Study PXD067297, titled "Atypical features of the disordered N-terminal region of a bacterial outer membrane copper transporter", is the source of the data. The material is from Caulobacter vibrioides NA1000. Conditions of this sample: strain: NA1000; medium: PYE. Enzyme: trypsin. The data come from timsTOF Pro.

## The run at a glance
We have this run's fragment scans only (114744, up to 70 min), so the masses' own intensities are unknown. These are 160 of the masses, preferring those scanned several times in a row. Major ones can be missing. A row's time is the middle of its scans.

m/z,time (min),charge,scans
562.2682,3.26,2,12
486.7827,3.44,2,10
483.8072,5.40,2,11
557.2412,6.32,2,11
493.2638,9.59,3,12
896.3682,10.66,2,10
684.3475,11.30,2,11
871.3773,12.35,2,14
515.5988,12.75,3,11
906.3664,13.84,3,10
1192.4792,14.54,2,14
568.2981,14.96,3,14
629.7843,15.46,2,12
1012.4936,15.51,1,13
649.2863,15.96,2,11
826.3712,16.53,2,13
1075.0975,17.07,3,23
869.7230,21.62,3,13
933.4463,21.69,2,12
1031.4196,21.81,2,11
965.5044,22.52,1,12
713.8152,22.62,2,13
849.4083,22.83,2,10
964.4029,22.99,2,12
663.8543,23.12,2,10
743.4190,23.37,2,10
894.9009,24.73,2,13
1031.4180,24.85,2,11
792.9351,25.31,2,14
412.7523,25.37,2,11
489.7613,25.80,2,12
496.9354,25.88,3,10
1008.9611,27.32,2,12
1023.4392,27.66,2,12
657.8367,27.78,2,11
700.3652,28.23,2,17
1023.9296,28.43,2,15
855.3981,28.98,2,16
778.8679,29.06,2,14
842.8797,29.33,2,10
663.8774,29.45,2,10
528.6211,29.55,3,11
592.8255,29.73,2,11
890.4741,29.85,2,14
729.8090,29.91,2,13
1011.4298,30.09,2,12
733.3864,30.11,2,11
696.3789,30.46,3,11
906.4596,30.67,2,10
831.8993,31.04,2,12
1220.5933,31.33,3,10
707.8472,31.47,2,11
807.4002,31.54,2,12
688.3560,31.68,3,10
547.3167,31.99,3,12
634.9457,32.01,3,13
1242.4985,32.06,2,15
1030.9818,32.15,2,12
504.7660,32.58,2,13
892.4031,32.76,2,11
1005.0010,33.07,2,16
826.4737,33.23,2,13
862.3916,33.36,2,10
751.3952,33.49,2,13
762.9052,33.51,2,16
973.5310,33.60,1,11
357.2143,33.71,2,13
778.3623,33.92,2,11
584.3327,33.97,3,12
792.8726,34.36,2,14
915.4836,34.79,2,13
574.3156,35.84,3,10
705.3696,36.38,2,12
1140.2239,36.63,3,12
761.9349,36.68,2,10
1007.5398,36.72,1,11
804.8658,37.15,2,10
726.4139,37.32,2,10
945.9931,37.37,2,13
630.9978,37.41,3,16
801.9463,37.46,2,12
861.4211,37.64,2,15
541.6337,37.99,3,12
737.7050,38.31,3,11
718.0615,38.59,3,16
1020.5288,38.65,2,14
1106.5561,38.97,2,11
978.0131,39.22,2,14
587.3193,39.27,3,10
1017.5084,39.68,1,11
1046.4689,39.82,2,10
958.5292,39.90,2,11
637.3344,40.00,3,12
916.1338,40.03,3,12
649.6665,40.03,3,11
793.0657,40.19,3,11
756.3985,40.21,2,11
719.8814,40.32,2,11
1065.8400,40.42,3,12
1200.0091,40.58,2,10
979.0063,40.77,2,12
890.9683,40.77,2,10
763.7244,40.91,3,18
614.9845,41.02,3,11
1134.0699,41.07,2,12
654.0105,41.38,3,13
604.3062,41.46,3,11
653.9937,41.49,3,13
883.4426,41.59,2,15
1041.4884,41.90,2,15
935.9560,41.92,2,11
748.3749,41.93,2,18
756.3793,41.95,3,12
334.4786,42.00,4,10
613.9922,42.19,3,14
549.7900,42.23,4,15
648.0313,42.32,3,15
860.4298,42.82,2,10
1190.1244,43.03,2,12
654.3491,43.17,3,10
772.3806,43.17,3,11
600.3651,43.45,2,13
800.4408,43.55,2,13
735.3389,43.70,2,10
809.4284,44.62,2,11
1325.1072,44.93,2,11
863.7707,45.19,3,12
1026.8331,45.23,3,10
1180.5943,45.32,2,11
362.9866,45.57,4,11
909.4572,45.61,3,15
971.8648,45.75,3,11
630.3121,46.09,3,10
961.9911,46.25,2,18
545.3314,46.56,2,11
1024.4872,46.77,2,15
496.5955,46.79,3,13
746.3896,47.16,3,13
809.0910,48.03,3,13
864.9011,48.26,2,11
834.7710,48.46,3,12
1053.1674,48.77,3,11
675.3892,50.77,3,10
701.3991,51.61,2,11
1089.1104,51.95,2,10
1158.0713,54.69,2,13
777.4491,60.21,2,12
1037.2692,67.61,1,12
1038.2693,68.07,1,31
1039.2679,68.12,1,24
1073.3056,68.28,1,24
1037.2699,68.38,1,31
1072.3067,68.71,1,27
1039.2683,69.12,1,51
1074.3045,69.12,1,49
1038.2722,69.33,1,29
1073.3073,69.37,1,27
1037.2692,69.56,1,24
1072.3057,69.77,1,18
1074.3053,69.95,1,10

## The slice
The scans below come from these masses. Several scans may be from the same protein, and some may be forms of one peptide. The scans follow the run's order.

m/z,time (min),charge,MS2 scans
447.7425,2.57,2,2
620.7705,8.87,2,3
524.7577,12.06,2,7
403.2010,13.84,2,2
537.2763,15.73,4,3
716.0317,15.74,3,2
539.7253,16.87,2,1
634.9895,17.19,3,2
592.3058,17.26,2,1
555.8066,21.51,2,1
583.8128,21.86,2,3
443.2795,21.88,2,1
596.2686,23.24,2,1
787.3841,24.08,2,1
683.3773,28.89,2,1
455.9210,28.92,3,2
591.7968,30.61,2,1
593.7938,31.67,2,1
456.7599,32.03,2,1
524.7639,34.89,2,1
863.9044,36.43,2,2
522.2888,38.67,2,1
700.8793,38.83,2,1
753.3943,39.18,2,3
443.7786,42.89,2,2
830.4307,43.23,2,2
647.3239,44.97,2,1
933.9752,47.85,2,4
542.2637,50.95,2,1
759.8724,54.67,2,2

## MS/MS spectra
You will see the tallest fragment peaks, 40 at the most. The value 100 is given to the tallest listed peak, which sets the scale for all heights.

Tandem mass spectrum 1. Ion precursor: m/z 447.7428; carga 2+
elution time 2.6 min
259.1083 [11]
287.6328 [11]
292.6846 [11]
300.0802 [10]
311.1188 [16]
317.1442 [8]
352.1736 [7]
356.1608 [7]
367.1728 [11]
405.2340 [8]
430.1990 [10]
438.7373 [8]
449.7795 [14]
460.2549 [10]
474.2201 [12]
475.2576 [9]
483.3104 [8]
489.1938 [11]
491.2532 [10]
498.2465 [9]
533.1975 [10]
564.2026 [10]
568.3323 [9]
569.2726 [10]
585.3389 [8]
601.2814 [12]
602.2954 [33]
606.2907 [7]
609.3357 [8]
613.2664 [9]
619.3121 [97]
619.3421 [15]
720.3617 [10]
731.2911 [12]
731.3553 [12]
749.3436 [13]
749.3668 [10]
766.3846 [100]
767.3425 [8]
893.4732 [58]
Fragment annotation: internal QTS (317.1442), b6-17^2+ (352.1736), parent-18^2+ (438.7373), y4 (491.2532), y5-17 (602.2954), y5 (619.3121), b6 (720.3617), y6-17 (749.3668), y6 (766.3846)
First choice: KFQTSQR, favoured, 70%; none of these, outside chance, 30%
Source protein: Bacterial ceramide synthase (bcerS, A0A0H3C8X0), if the peptide is right

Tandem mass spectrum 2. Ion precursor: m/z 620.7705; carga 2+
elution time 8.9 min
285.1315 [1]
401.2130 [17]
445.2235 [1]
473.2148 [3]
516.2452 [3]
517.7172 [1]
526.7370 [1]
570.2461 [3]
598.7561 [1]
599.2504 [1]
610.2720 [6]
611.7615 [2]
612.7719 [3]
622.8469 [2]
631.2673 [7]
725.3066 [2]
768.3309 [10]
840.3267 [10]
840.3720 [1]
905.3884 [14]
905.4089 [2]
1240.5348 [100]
Fragment annotation: y3 (401.2130), a4 (445.2235), b4 (473.2148), y4 (516.2452), y8-18^2+ (517.7172), y8^2+ (526.7370), y9^2+ (570.2461), b5 (610.2720), parent-18^2+ (611.7615), y5 (631.2673), b6 (725.3066), y6 (768.3309), b7 (840.3267), y7 (905.3884), parent (1240.5348)
First choice: TSFHHDDPER, secure, 99%
Source protein: Probable chemoreceptor glutamine deamidase CheD (cheD, B8GZ98)

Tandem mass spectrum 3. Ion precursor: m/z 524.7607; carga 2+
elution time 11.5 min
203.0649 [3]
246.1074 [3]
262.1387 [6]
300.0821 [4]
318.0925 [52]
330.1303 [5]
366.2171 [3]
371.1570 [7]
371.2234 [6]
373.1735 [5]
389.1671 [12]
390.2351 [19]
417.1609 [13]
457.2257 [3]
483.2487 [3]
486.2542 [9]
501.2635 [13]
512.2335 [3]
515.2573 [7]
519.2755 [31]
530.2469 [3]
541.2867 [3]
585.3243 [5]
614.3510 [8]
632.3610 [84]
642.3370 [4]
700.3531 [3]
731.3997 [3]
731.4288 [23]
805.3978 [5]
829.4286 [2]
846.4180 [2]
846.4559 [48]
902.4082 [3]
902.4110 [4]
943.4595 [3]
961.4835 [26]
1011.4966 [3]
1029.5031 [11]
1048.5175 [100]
Fragment annotation: b2 (203.0649), y2 (262.1387), b3-18 (300.0821), b3 (318.0925), internal DDV (330.1303), y6^2+ (366.2171), internal EKD (373.1735), a4 (389.1671), y3 (390.2351), b4 (417.1609), internal DVLE (457.2257), internal LEKD (486.2542), y4-18 (501.2635), b5-18 (512.2335), y4 (519.2755), b5 (530.2469), y5-18 (614.3510), y5 (632.3610), y6 (731.4288), y7-17 (829.4286), y7 (846.4559), b8 (902.4110), y8-18 (943.4595), y8 (961.4835), parent (1048.5175)
First choice: SDDVLEKDK, secure, 99%
Source protein: Integral membrane protein (CCNA_00352, A0A0H3C4C4)

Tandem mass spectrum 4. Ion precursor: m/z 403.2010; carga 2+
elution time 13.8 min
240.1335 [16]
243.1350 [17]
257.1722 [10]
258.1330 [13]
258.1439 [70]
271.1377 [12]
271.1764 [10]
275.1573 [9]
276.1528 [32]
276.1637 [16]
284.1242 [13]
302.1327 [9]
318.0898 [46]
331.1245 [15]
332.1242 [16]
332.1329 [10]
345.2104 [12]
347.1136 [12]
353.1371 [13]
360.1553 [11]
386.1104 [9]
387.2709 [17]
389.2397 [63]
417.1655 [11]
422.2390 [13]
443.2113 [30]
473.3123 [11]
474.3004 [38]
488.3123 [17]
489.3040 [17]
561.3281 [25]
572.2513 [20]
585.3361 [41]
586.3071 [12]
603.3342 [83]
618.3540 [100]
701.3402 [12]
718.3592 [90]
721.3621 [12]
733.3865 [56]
Compared with scan 3, this peptide measures about 243.12 Da lighter. The peaks in common include that scan's b3 and b4. Shifted by that mass: scan 3's y4 to 276.1528 (y2 here), y5 to 389.2397 (y3 here), y6 to 488.3123 (y4 here), y7 to 603.3342 (y5 here), y8 to 718.3592 (y6 here).
Fragment annotation: internal LE (243.1350), y2-18 (258.1439), y2 (276.1528), b3 (318.0898), y3 (389.2397), b4 (417.1655), internal DDVL (443.2113), y4 (488.3123), y5-17 (586.3071), y5 (603.3342), y6-17 (701.3402), y6 (718.3592)
First choice: SDDVLEK, secure, 99%
Source protein: Integral membrane protein (CCNA_00352, A0A0H3C4C4)

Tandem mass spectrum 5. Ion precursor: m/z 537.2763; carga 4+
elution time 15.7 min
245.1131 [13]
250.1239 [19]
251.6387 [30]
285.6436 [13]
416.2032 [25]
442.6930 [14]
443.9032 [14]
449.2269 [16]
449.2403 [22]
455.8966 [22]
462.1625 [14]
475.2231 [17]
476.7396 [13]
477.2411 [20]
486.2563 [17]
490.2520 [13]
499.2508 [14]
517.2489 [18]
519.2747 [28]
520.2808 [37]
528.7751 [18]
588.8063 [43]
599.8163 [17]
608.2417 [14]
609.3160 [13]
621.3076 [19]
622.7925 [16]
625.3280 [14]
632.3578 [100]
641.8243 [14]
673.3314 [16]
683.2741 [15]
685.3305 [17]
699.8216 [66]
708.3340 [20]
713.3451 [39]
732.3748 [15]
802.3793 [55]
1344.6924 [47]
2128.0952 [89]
Fragment annotation: y2-17 (245.1131), b4-18^2+ (250.1239), b5-18^2+ (285.6436), y17^4+ (476.7396), internal LEKD (486.2563), internal PAKSD (499.2508), b4 (517.2489), y4 (519.2747), y10^2+ (588.8063), y5 (632.3578), b13^2+ (708.3340), b7 (802.3793), y12 (1344.6924)
First choice: EIHHAVDPAKSDDVLEKDK, probable, 90%
Source protein: Integral membrane protein (CCNA_00352, A0A0H3C4C4)

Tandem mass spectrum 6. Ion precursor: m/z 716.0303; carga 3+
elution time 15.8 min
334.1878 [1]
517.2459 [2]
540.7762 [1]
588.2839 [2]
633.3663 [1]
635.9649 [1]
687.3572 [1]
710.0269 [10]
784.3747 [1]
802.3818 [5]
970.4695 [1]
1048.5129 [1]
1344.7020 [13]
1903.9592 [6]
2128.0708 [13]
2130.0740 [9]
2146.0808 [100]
Same neutral mass as scan 5, at another charge and at about the same time. Shared peaks include scan 5's b4, b7 and y12.
Fragment annotation: b4 (517.2459), b10-18^2+ (540.7762), b5 (588.2839), b6 (687.3572), parent-18^3+ (710.0269), b7-18 (784.3747), b7 (802.3818), b9 (970.4695), y9 (1048.5129), y12 (1344.7020), y17 (1903.9592), parent (2146.0808)
First choice: EIHHAVDPAKSDDVLEKDK, probable, 90%
Source protein: Integral membrane protein (CCNA_00352, A0A0H3C4C4)

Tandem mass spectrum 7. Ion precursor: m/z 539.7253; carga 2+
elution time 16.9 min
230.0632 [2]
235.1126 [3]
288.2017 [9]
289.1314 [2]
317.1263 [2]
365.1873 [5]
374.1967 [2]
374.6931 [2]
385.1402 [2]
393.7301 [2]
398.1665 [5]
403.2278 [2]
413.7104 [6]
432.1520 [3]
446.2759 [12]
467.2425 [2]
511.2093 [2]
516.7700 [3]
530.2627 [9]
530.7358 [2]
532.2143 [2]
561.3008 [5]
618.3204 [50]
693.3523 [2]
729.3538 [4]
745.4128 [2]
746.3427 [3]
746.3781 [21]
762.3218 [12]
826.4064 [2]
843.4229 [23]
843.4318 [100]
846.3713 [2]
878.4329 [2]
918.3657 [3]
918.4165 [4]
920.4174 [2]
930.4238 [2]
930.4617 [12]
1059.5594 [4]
Fragment annotation: y2 (288.2017), a3 (289.1314), b3 (317.1263), y3 (403.2278), b4 (432.1520), y6 (762.3218), y8 (918.4165)
First choice: C(+57.02)GVDDEDLR, favoured, 80%; none of these, outside chance, 20%
Source protein: RNA polymerase sigma-54 factor (rpoN, Q03408), if the peptide is right

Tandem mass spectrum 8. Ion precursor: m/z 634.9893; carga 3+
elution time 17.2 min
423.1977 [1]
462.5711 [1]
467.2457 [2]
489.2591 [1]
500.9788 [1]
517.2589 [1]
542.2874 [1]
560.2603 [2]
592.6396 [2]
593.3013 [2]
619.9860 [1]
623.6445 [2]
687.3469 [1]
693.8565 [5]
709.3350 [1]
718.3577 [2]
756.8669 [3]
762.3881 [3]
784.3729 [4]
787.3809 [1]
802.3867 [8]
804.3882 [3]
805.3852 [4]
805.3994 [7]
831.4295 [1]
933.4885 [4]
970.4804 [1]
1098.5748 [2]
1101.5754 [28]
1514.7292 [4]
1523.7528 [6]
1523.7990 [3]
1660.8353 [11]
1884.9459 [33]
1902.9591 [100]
Against scan 6, the neutral mass is about 243.12 Da lighter. Recurring here: scan 6's b4, b6, b7 and b9. Shifted by that mass: scan 6's y9 to 805.3994 (y7 here), y12 to 1101.5754 (y10 here), y17 to 1660.8353 (y15 here).
Fragment annotation: internal HAVD (423.1977), y8^2+ (467.2457), a4 (489.2591), b4 (517.2589), y10-18^2+ (542.2874), b11^2+ (593.3013), b6 (687.3469), y13^2+ (693.8565), y6 (718.3577), y14^2+ (762.3881), b7-18 (784.3729), y7-18 (787.3809), b7 (802.3867), y7 (805.3994), y8 (933.4885), b9 (970.4804), b10 (1098.5748), y10 (1101.5754), b14 (1514.7292), y14 (1523.7528), y15 (1660.8353), parent (1902.9591)
First choice: EIHHAVDPAKSDDVLEK, secure, 99%
Source protein: Integral membrane protein (CCNA_00352, A0A0H3C4C4)

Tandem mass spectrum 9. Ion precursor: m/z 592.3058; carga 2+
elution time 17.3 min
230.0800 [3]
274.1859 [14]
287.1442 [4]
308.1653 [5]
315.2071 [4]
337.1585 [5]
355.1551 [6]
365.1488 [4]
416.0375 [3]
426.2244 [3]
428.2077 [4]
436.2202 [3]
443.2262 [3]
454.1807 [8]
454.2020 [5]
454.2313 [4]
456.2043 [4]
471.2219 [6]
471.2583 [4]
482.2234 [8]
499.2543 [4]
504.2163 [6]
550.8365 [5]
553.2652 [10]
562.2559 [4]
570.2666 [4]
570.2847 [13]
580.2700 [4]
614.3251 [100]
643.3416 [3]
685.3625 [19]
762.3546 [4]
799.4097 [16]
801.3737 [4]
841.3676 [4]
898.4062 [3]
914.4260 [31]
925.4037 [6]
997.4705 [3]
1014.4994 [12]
Fragment annotation: y2 (274.1859), a5 (471.2583), b5-17 (482.2234), b5 (499.2543), b6-17 (553.2652), b6 (570.2847), y5 (614.3251), y6 (685.3625), y7 (799.4097), y8 (914.4260)
First choice: VAVDNAPQDVR, secure, 99%
Source protein: Probable chemoreceptor glutamine deamidase CheD (cheD, B8GZ98)

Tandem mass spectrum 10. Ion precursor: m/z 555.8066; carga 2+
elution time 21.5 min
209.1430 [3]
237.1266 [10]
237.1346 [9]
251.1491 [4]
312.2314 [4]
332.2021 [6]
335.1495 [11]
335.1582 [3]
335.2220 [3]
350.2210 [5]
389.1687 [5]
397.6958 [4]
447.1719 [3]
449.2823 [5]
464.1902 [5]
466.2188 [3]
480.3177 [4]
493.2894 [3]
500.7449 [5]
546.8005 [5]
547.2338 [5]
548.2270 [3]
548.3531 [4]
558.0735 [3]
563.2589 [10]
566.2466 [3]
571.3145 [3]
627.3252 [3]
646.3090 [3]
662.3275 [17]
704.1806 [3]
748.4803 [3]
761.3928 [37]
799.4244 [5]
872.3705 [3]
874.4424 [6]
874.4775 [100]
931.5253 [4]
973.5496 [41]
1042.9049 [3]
Fragment annotation: a2 (209.1430), b2 (237.1346), b3-18 (332.2021), y2 (335.1495), b3 (350.2210), y3-17 (447.1719), b4 (449.2823), y3 (464.1902), parent-18^2+ (546.8005), b5 (548.3531), y4 (563.2589), y5 (662.3275), y6 (761.3928), y7 (874.4775), y8 (973.5496)
First choice: HVIVVVEC(+57.02)R, secure, 99%
Source protein: Chemotaxis protein cheW (CCNA_00803, A0A0H3C4M8)

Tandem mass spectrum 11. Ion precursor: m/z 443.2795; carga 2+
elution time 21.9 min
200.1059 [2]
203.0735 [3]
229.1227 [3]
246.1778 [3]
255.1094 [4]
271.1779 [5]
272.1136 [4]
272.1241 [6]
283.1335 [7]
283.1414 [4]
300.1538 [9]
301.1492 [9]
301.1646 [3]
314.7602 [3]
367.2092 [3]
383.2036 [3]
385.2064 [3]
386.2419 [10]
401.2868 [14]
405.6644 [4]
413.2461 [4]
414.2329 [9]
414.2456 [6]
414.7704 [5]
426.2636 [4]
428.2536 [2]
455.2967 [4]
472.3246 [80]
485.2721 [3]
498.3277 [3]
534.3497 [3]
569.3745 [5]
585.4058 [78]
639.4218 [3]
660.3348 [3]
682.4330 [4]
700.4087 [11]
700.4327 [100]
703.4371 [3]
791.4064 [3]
Fragment annotation: y2-17 (271.1779), b3-18 (283.1414), internal DIA (300.1538), b3 (301.1492), a4 (386.2419), y3 (401.2868), b4 (414.2329), y7^2+ (414.7704), y4-17 (455.2967), y4 (472.3246), b5 (485.2721), y5 (585.4058), y6-18 (682.4330), y6 (700.4327)
First choice: GKDIAILR, secure, 99%
Source protein: Lipoprotein releasing system transmembrane protein lolE (CCNA_02007, A0A0H3C9A2)

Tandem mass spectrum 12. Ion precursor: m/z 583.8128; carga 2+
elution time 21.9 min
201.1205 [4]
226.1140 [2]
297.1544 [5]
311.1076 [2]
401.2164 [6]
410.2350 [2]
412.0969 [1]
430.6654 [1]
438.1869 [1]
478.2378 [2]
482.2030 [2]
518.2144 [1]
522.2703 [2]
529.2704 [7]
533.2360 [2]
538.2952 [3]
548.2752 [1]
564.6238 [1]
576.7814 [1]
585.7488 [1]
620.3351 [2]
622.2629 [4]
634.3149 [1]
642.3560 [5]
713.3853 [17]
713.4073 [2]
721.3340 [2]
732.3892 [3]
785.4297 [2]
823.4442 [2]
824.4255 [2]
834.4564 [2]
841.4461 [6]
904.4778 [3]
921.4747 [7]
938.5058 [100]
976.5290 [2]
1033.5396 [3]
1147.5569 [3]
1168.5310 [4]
Fragment annotation: a2 (201.1205), internal PQA (297.1544), y3 (401.2164), y4 (529.2704), internal PQALQ (538.2952), b6-18 (620.3351), y5 (642.3560), y6 (713.3853), y7-18 (823.4442), y7-17 (824.4255), y7 (841.4461), y8-17 (921.4747), y8 (938.5058)
First choice: EVPQALQPER, secure, 99%
Source protein: ADP-heptose LPS heptosyltransferase (CCNA_01930, A0A0H3C9G5)

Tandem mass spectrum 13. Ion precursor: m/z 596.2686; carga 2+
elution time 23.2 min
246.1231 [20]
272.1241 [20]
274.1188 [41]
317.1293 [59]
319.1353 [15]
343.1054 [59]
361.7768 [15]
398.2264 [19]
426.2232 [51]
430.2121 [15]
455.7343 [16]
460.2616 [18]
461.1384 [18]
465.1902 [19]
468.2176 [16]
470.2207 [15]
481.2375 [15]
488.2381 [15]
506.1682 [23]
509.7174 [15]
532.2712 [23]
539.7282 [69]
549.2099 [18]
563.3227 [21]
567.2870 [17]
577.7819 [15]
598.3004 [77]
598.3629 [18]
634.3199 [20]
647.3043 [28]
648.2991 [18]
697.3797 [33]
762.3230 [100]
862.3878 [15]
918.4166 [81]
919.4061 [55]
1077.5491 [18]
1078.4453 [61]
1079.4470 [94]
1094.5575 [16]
Fragment annotation: a2 (246.1231), internal GVD (272.1241), b2 (274.1188), internal C(+57.02)GV (317.1293), b4 (430.2121), y4 (532.2712), y9^2+ (539.7282), y5 (647.3043), y6 (762.3230), y8 (918.4166), y9 (1078.4453)
First choice: IC(+57.02)GVDDEDLR, secure, 99%
Source protein: RNA polymerase sigma-54 factor (rpoN, Q03408)

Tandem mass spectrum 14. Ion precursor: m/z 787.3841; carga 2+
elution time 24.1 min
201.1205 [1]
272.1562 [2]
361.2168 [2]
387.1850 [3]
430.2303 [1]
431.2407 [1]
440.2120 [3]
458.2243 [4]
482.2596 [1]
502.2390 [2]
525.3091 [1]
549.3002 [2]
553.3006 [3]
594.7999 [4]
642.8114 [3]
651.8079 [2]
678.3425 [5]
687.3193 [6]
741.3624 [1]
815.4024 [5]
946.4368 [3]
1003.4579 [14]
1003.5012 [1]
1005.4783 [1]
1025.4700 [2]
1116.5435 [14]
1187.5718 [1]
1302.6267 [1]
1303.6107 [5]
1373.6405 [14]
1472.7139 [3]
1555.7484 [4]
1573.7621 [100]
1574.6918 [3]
Fragment annotation: b2 (201.1205), b3 (272.1562), y3 (361.2168), b4 (387.1850), a5 (430.2303), b5-18 (440.2120), b5 (458.2243), y9^2+ (502.2390), y5 (549.3002), b6-18 (553.3006), y12-18^2+ (642.8114), y12^2+ (651.8079), y6 (678.3425), y13^2+ (687.3193), b8-18 (741.3624), y7 (815.4024), y8 (946.4368), y9 (1003.4579), b10 (1025.4700), y10 (1116.5435), y11 (1187.5718), y12 (1302.6267), y13 (1373.6405), y14 (1472.7139), parent (1573.7621)
First choice: TVADAIGMHESTVSR, secure, 99%
Source protein: RNA polymerase sigma-54 factor (rpoN, Q03408)

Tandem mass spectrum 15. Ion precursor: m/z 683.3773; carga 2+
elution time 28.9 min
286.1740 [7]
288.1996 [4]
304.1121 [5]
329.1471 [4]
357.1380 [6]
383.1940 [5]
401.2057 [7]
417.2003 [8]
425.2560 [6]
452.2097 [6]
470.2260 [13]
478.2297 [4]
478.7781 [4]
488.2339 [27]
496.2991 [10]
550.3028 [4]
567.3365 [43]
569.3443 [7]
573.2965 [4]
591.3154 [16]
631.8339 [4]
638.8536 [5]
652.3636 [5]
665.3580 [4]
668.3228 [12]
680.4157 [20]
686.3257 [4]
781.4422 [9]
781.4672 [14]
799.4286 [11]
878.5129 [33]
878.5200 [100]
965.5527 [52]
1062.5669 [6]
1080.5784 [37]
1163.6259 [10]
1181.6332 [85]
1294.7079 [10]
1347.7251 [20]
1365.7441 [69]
Fragment annotation: b3 (286.1740), y2 (288.1996), internal TDS (304.1121), b4-18 (383.1940), b4 (401.2057), internal LTDS (417.2003), y3 (425.2560), b5-18 (470.2260), b5 (488.2339), y4 (496.2991), y5-17 (550.3028), y5 (567.3365), y11^2+ (591.3154), y12-18^2+ (638.8536), b7-18 (668.3228), y6 (680.4157), b7 (686.3257), y7 (781.4672), b8 (799.4286), y8 (878.5200), y9 (965.5527), y10-18 (1062.5669), y10 (1080.5784), y11-18 (1163.6259), y11 (1181.6332), y12 (1294.7079), parent (1365.7441)
First choice: ALTDSPTLAAHLR, secure, 99%
Source protein: RNA polymerase sigma-54 factor (rpoN, Q03408)

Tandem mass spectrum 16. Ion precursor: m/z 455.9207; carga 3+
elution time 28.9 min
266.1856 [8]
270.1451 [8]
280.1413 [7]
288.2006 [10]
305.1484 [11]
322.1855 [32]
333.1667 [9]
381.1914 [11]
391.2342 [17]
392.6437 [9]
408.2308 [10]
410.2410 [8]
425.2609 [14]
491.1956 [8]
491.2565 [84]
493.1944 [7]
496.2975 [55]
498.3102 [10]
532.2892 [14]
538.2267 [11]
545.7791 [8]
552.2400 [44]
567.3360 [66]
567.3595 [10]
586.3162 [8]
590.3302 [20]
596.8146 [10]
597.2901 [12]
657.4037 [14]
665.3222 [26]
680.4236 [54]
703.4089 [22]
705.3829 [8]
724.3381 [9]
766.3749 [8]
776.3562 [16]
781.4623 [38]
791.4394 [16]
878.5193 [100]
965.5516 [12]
The same neutral mass as scan 15, at another charge and at about the same time. The peaks in common include that scan's y2, y3, y4, y5, y6, y7, y8 and y9.
Fragment annotation: internal AAH (280.1413), y2 (288.2006), internal AHL (322.1855), y7^2+ (391.2342), y3-17 (408.2308), y3 (425.2609), y4 (496.2975), y5 (567.3360), y6 (680.4236), y7 (781.4623), y8 (878.5193), y9 (965.5516)
First choice: ALTDSPTLAAHLR, secure, 99%
Source protein: RNA polymerase sigma-54 factor (rpoN, Q03408)

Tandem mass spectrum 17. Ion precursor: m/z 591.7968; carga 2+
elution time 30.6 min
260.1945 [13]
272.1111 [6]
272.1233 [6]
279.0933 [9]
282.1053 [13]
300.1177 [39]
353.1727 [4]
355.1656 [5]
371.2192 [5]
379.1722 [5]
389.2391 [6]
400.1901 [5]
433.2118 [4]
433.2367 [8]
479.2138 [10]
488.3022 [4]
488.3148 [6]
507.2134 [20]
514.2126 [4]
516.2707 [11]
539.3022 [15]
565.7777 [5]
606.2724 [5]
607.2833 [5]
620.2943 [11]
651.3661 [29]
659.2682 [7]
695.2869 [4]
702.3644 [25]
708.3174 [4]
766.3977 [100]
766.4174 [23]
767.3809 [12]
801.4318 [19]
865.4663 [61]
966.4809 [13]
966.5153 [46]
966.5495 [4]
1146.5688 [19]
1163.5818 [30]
Fragment annotation: y2 (260.1945), b3-18 (300.1177), y3 (389.2391), y7^2+ (433.2367), internal TVDY (479.2138), y4 (488.3022), b5-18 (514.2126), y5 (651.3661), b6 (695.2869), y6 (766.3977), y7 (865.4663), y8 (966.5153)
First choice: DTTVDYVEIK, secure, 99%
Source protein: Lipoprotein releasing system transmembrane protein lolE (CCNA_02007, A0A0H3C9A2)

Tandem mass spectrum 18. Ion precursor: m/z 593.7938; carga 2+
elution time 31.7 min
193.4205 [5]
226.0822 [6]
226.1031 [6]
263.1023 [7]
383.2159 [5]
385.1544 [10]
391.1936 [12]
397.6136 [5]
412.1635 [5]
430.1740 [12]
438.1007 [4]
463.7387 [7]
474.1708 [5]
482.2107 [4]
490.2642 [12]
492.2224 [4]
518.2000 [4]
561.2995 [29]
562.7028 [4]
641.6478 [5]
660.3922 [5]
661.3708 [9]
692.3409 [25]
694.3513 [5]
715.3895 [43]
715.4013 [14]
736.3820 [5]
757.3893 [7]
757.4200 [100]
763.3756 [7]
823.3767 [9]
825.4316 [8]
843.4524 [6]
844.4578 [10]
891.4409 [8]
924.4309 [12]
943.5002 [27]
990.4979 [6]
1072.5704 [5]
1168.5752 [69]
Fragment annotation: b2-18 (226.0822), y3 (391.1936), b3-18 (412.1635), b3 (430.1740), y8-17^2+ (463.7387), y4 (490.2642), y5 (561.2995), y7 (757.4200), y8 (943.5002)
First choice: QDWPVAVTDR, secure, 99%
Source protein: ADP-heptose LPS heptosyltransferase (CCNA_01930, A0A0H3C9G5)
Apparently also in the isolation window: FDTMVTMADR (2+), giving b2 (263.1023), y4 (492.2224), y6 (692.3409), y7 (823.3767), y8 (924.4309)

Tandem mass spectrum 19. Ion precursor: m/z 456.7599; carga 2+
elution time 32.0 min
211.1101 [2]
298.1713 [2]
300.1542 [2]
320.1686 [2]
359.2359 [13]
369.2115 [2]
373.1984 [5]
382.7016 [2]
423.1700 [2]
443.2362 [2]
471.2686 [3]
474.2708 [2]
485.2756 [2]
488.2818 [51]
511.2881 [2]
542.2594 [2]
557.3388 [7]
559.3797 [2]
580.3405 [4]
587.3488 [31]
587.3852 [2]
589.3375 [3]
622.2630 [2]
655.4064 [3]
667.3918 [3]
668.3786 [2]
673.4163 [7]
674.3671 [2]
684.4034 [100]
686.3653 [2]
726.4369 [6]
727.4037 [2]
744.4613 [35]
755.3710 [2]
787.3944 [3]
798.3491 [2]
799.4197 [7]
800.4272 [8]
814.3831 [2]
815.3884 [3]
Fragment annotation: b2-18 (211.1101), a3 (298.1713), internal VEA (300.1542), y3 (359.2359), y4 (488.2818), y5 (587.3488), y6 (684.4034), y7 (799.4197)
First choice: LDPVEALR, secure, 99%
Source protein: Lipoprotein releasing system transmembrane protein lolE (CCNA_02007, A0A0H3C9A2)

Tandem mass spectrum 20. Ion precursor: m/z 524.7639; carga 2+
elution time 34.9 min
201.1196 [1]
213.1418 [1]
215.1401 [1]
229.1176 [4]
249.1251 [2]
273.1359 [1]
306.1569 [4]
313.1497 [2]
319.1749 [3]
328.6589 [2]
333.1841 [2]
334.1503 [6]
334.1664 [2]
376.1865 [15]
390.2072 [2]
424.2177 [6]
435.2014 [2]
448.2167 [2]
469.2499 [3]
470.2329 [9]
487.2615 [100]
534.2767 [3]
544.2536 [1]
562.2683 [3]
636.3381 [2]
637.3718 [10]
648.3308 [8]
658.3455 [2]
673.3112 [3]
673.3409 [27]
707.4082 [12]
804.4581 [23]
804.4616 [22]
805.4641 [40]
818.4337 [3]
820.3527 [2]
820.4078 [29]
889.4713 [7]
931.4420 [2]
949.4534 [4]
Fragment annotation: a2 (201.1196), b2 (229.1176), internal PASG (313.1497), y3 (319.1749), y6-17^2+ (328.6589), b3 (376.1865), y4 (390.2072), y5-18 (469.2499), y5-17 (470.2329), y5 (487.2615), b4-18 (544.2536), b4 (562.2683), y6 (673.3409), y7 (820.4078), y8-18 (931.4420), y8 (949.4534)
First choice: VEFWPASGR, secure, 99%
Source protein: Probable chemoreceptor glutamine deamidase CheD (cheD, B8GZ98)

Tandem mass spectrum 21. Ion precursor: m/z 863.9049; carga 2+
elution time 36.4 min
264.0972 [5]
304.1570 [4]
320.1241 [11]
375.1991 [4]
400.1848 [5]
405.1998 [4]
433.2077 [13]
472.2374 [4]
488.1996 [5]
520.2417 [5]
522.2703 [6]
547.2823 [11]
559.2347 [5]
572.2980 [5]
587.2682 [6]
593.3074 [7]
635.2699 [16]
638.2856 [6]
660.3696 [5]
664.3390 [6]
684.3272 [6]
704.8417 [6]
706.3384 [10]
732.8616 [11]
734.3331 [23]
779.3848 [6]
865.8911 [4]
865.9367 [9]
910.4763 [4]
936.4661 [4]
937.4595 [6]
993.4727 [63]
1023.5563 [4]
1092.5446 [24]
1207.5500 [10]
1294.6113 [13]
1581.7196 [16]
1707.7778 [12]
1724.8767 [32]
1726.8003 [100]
Fragment annotation: y2 (304.1570), b3 (320.1241), y3 (375.1991), b4 (433.2077), b5 (520.2417), y4 (522.2703), y5 (593.3074), b6 (635.2699), y6 (664.3390), a7 (706.3384), y15^2+ (732.8616), b7 (734.3331), y9 (936.4661), y10 (993.4727), y11 (1092.5446), y12 (1207.5500), y13 (1294.6113), parent (1726.8003)
First choice: FDGLSDVGASNAAFAER, secure, 99%
Source protein: Probable chemoreceptor glutamine deamidase CheD (cheD, B8GZ98)

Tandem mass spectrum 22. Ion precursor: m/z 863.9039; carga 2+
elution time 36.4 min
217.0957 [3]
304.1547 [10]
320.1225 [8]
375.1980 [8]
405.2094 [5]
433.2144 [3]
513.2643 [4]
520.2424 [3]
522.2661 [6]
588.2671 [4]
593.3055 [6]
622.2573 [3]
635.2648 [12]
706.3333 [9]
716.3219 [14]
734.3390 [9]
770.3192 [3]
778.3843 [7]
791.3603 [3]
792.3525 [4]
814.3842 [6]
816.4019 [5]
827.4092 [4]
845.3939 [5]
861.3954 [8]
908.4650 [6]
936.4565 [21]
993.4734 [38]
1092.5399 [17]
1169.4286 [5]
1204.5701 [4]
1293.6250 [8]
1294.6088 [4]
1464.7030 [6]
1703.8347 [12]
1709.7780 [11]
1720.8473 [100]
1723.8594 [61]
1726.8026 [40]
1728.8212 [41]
The same precursor as scan 21 and at about the same time. Recurring here: scan 21's b7, y3, y4, y5, y9, y10, y11 and y13.
Fragment annotation: b3 (320.1225), y3 (375.1980), b4 (433.2144), b5 (520.2424), y4 (522.2661), y5 (593.3055), b6 (635.2648), b7-18 (716.3219), b7 (734.3390), y7 (778.3843), b8 (791.3603), y9 (936.4565), y10 (993.4734), y11 (1092.5399), y13 (1294.6088), y15 (1464.7030), parent (1726.8026)
First choice: FDGLSDVGASNAAFAER, secure, 99%
Source protein: Probable chemoreceptor glutamine deamidase CheD (cheD, B8GZ98)

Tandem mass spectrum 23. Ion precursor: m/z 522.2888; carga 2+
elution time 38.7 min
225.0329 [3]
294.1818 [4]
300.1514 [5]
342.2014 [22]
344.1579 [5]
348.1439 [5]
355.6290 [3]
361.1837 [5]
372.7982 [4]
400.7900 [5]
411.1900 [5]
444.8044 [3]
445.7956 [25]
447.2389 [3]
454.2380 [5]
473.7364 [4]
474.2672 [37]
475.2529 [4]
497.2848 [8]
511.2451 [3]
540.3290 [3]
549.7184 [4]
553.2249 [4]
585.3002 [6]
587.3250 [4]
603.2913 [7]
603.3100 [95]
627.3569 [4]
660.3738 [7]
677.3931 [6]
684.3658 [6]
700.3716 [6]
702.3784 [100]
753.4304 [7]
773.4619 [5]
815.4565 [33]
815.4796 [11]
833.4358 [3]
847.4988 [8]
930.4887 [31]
Fragment annotation: b3 (342.2014), y3-17 (344.1579), y3 (361.1837), y4 (474.2672), y5-18 (585.3002), y5 (603.3100), y6-18 (684.3658), y6 (702.3784), y7 (815.4565), y8 (930.4887)
First choice: LDIVELADR, secure, 99%
Source protein: RNA polymerase sigma-54 factor (rpoN, Q03408)

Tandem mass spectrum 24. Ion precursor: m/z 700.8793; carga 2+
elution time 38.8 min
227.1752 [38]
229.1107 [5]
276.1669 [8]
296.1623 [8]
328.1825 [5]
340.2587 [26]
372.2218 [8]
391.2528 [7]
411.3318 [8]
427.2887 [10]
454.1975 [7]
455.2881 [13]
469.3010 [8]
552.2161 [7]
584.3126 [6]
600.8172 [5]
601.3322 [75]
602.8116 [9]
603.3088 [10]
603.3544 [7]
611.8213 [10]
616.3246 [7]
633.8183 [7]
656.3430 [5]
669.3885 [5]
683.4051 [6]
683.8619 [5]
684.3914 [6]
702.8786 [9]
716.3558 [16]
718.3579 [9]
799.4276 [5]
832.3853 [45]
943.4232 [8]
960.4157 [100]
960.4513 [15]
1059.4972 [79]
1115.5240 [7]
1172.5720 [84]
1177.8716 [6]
Fragment annotation: nothing assigned
First choice: no reliable match
Some peaks fit a peptide that may have been co-isolated: ILLVEDDPDLTR (2+), giving b2 (227.1752), y2 (276.1669), b3 (340.2587), y5 (601.3322), y6 (716.3558), y9 (1059.4972), y10 (1172.5720)

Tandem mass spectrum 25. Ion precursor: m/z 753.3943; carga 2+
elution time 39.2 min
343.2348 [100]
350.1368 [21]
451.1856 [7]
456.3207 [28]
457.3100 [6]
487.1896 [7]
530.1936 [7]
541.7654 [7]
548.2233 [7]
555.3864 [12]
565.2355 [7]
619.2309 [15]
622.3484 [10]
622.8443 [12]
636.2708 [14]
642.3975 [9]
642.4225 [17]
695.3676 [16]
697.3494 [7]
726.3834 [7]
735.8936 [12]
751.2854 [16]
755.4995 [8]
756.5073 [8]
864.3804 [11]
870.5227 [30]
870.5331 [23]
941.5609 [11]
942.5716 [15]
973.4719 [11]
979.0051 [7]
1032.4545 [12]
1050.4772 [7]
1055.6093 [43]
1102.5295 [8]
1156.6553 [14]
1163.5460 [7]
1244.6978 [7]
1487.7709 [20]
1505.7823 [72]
Fragment annotation: y3 (343.2348), b3 (350.1368), b4 (451.1856), y4 (456.3207), y5 (555.3864), b5 (565.2355), b6-17 (619.2309), y12^2+ (622.3484), y12^2+ isotope (622.8443), b6 (636.2708), y6 (642.4225), b7 (751.2854), y7 (755.4995), b8 (864.3804), y8 (870.5331), y9 (941.5609), b10-18 (1032.4545), b10 (1050.4772), y10 (1055.6093), y11 (1156.6553), b11 (1163.5460), parent (1505.7823)
First choice: FDSTNADLSVIPVK, secure, 99%
Source protein: Bacterial ceramide synthase (bcerS, A0A0H3C8X0)

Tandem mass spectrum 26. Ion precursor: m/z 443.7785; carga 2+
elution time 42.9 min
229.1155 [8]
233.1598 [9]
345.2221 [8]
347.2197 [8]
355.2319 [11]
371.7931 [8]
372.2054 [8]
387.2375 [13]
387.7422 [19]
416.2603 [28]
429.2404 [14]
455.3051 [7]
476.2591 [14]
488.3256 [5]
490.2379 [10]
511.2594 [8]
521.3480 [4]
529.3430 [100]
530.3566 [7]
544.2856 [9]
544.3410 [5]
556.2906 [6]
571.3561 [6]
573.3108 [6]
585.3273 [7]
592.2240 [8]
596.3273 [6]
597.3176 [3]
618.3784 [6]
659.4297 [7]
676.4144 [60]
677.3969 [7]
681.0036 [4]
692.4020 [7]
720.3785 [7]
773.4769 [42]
Fragment annotation: y3 (345.2221), internal IAGL (355.2319), y7^2+ (387.2375), y4 (416.2603), y5 (529.3430), y6 (676.4144), y7 (773.4769)
First choice: LPFIAGLR, secure, 99%
Source protein: ADP-heptose LPS heptosyltransferase (CCNA_01930, A0A0H3C9G5)

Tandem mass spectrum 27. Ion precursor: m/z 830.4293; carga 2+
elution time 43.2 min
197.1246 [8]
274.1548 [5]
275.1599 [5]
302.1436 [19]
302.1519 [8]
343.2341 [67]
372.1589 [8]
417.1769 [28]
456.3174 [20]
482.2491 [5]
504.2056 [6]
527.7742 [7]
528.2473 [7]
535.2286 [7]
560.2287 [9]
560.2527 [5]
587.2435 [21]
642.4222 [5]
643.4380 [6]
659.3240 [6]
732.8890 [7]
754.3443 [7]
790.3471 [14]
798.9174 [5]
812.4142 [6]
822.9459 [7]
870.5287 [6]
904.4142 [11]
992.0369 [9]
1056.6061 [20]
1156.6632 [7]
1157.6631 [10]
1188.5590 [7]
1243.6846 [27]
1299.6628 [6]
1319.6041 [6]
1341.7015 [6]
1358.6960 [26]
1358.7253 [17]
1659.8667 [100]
Relative to scan 25, the neutral mass is about 154.07 Da heavier. Recurring here: that scan's y3, y4, y6, y8 and y11. Shifted by that mass: scan 25's b3 to 504.2056 (b4 here), b6 to 790.3471 (b7 here).
Fragment annotation: a2 (274.1548), b2 (302.1519), y3 (343.2341), b3 (417.1769), y4 (456.3174), b4 (504.2056), b5-18 (587.2435), y6 (642.4222), b7 (790.3471), y8 (870.5287), y11 (1156.6632), y12 (1243.6846), y13-17 (1341.7015), y13 (1358.7253), parent (1659.8667)
First choice: (+57.02)-PFDSTNADLSVIPVK, favoured, 70%; none of these, outside chance, 30%
Source protein: Bacterial ceramide synthase (bcerS, A0A0H3C8X0), if the peptide is right

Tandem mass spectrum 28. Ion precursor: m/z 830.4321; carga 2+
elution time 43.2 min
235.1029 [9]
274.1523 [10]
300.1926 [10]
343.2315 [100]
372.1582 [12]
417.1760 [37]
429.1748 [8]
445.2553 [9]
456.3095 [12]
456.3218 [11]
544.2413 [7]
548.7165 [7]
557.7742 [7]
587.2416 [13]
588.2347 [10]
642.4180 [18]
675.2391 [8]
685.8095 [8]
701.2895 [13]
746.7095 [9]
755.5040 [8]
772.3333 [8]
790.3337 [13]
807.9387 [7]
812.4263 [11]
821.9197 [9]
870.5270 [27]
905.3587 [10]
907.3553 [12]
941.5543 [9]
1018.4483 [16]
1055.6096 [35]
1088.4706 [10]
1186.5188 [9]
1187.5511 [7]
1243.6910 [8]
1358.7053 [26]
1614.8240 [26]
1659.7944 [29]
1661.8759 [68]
Against scan 25, the neutral mass is about 154.08 Da heavier. Shared peaks include scan 25's y3, y4, y6, y7, y8, y9 and y10. Shifted by that mass: scan 25's b6 to 790.3337 (b7 here), b7 to 905.3587 (b8 here), b8 to 1018.4483 (b9 here).
Fragment annotation: a2 (274.1523), internal LSV (300.1926), y3 (343.2315), b3 (417.1760), y4 (456.3218), b5-18 (587.2416), y6 (642.4180), b6-18 (701.2895), y7 (755.5040), b7-18 (772.3333), b7 (790.3337), parent-17^2+ (821.9197), y8 (870.5270), b8 (905.3587), y9 (941.5543), b9 (1018.4483), y10 (1055.6096), b10-17 (1088.4706), b11-18 (1186.5188), y12 (1243.6910), y13 (1358.7053)
First choice: (+57.02)-PFDSTNADLSVIPVK, favoured, 70%; none of these, outside chance, 30%
Source protein: Bacterial ceramide synthase (bcerS, A0A0H3C8X0), if the peptide is right

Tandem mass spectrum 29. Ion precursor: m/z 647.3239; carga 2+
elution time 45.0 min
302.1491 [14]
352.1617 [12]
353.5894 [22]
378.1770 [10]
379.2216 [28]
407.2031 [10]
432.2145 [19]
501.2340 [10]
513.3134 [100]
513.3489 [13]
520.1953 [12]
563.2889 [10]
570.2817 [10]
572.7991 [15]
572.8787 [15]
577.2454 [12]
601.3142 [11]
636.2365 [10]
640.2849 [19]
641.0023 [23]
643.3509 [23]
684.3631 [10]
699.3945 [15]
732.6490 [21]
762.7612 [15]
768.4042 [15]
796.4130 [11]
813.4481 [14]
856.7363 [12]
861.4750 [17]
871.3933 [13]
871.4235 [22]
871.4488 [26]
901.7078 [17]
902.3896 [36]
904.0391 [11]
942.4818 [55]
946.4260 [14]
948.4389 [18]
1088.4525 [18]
Fragment annotation: b3 (352.1617), y5 (513.3134), b6-18 (577.2454), y6 (699.3945), y7-18 (796.4130), y8 (871.4488), y9 (942.4818)
First choice: GFFAGDWPAAVR, probable, 90%
Source protein: Integral membrane protein (CCNA_00603, A0A0H3C546)

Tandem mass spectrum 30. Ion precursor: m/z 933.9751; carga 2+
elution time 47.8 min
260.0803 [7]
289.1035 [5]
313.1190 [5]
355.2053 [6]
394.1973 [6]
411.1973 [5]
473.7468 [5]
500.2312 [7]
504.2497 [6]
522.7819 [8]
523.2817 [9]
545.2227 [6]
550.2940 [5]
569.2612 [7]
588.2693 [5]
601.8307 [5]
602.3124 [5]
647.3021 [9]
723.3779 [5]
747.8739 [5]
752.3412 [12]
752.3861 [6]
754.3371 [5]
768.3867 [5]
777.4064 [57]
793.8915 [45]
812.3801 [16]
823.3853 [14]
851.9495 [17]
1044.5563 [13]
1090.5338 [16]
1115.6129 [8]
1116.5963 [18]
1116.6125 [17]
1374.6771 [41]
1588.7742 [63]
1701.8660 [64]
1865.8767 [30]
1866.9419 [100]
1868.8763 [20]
Fragment annotation: b3 (355.2053), y3 (394.1973), b10^2+ (522.7819), b10^2+ isotope (523.2817), b12^2+ (601.8307), y6-18 (647.3021), y7 (752.3412), b7 (777.4064), y8 (823.3853), b10 (1044.5563), y11 (1090.5338), b11 (1115.6129), b14 (1374.6771), b16 (1588.7742), b17 (1701.8660), parent (1866.9419)
First choice: RPTPPPMPAVASGDVDLF, secure, 99%
Source protein: Probable chemoreceptor glutamine deamidase CheD (cheD, B8GZ98)

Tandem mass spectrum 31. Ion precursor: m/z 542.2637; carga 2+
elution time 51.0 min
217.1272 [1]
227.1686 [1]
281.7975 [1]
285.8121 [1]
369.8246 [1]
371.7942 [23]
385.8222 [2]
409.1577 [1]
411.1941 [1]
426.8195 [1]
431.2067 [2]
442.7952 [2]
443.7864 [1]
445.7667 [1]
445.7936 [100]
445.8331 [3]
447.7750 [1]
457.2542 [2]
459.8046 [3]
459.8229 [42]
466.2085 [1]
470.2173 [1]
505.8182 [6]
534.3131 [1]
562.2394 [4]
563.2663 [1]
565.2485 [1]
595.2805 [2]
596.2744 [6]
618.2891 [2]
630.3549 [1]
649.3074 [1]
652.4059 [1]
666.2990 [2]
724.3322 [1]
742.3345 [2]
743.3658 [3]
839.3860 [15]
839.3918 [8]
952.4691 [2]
Fragment annotation: y4 (595.2805), y5 (742.3345), y6 (839.3918), y7 (952.4691)
First choice: MLPFWMMK, probable, 90%
Source protein: Bacterial ceramide synthase (bcerS, A0A0H3C8X0)

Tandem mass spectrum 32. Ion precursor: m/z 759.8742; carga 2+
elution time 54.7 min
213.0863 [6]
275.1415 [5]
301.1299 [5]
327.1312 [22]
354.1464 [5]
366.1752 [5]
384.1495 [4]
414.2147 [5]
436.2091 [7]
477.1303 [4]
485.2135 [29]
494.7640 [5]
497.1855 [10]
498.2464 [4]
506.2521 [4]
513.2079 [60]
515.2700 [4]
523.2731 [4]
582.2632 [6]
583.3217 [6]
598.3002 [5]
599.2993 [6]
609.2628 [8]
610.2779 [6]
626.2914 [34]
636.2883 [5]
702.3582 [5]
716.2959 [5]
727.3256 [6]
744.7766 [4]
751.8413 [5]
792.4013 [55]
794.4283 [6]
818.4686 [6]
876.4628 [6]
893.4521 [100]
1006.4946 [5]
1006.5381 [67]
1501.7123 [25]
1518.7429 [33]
Fragment annotation: b2 (213.0863), internal NW (301.1299), b3 (327.1312), internal NWI (414.2147), a4 (485.2135), y8-18^2+ (494.7640), b4 (513.2079), y4 (582.2632), a5 (598.3002), b5-17 (609.2628), b5 (626.2914), y11^2+ (702.3582), y6 (792.4013), y7 (893.4521), y8 (1006.5381), parent (1518.7429)
First choice: DPNWITPLFMER, secure, 99%
Source protein: Bacterial ceramide synthase (bcerS, A0A0H3C8X0)

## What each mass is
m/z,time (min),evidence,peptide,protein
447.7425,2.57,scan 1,KFQTSQR (uncertain),"bcerS, if the peptide is right"
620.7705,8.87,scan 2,TSFHHDDPER,cheD
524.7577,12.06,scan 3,SDDVLEKDK,Integral membrane protein (A0A0H3C4C4)
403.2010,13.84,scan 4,SDDVLEK,Integral membrane protein (A0A0H3C4C4)
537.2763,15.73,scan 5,EIHHAVDPAKSDDVLEKDK,Integral membrane protein (A0A0H3C4C4)
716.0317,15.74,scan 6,EIHHAVDPAKSDDVLEKDK,Integral membrane protein (A0A0H3C4C4)
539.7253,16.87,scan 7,C(+57.02)GVDDEDLR (uncertain),"rpoN, if the peptide is right"
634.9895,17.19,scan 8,EIHHAVDPAKSDDVLEK,Integral membrane protein (A0A0H3C4C4)
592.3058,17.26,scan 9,VAVDNAPQDVR,cheD
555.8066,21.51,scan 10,HVIVVVEC(+57.02)R,Chemotaxis protein cheW (A0A0H3C4M8)
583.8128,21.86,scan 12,EVPQALQPER,ADP-heptose LPS heptosyltransferase (A0A0H3C9G5)
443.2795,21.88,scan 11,GKDIAILR,Lipoprotein releasing system transmembrane protein lolE (A0A0H3C9A2)
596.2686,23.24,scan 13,IC(+57.02)GVDDEDLR,rpoN
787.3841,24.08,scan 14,TVADAIGMHESTVSR,rpoN
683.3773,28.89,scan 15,ALTDSPTLAAHLR,rpoN
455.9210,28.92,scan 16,ALTDSPTLAAHLR,rpoN
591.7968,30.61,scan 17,DTTVDYVEIK,Lipoprotein releasing system transmembrane protein lolE (A0A0H3C9A2)
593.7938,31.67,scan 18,QDWPVAVTDR,ADP-heptose LPS heptosyltransferase (A0A0H3C9G5)
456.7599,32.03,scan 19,LDPVEALR,Lipoprotein releasing system transmembrane protein lolE (A0A0H3C9A2)
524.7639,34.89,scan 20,VEFWPASGR,cheD
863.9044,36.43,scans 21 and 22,FDGLSDVGASNAAFAER,cheD
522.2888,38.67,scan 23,LDIVELADR,rpoN
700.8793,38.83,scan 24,unlabelled,-
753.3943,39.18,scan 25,FDSTNADLSVIPVK,bcerS
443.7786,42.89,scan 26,LPFIAGLR,ADP-heptose LPS heptosyltransferase (A0A0H3C9G5)
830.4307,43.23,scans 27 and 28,(+57.02)-PFDSTNADLSVIPVK (uncertain),"bcerS, if the peptide is right"
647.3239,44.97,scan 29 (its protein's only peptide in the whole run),GFFAGDWPAAVR,Integral membrane protein (A0A0H3C546) (rests on one peptide)
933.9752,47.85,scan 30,RPTPPPMPAVASGDVDLF,cheD
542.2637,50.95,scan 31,MLPFWMMK,bcerS
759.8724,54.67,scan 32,DPNWITPLFMER,bcerS

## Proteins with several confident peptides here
- Scans 2, 9, 20, 21, 22 and 30: 5 peptides of Probable chemoreceptor glutamine deamidase CheD (cheD, B8GZ98). These scans cover residues 2-11, 107-123, 145-153 and 159-187 of its 187 residues.
- Scans 3, 4, 5, 6 and 8: 4 peptides of Integral membrane protein (CCNA_00352, A0A0H3C4C4). These scans cover residues 121-139 of its 265 residues.
- Scans 11, 17 and 19: 3 peptides of Lipoprotein releasing system transmembrane protein lolE (CCNA_02007, A0A0H3C9A2). These scans cover residues 230-239, 311-318 and 417-424 of its 426 residues.
- Scans 12, 18 and 26: 3 peptides of ADP-heptose LPS heptosyltransferase (CCNA_01930, A0A0H3C9G5). These scans cover residues 21-28, 121-130 and 220-229 of its 323 residues.
- Scans 13, 14, 15, 16 and 23: 4 peptides of RNA polymerase sigma-54 factor (rpoN, Q03408). These scans cover residues 132-144, 175-183, 250-259 and 383-397 of its 497 residues. Scan 7 may belong here too.
- Scans 25, 31 and 32: 3 peptides of Bacterial ceramide synthase (bcerS, A0A0H3C8X0). These scans cover residues 3-16, 35-46 and 329-336 of its 384 residues. Scans 1, 27 and 28 may belong here too.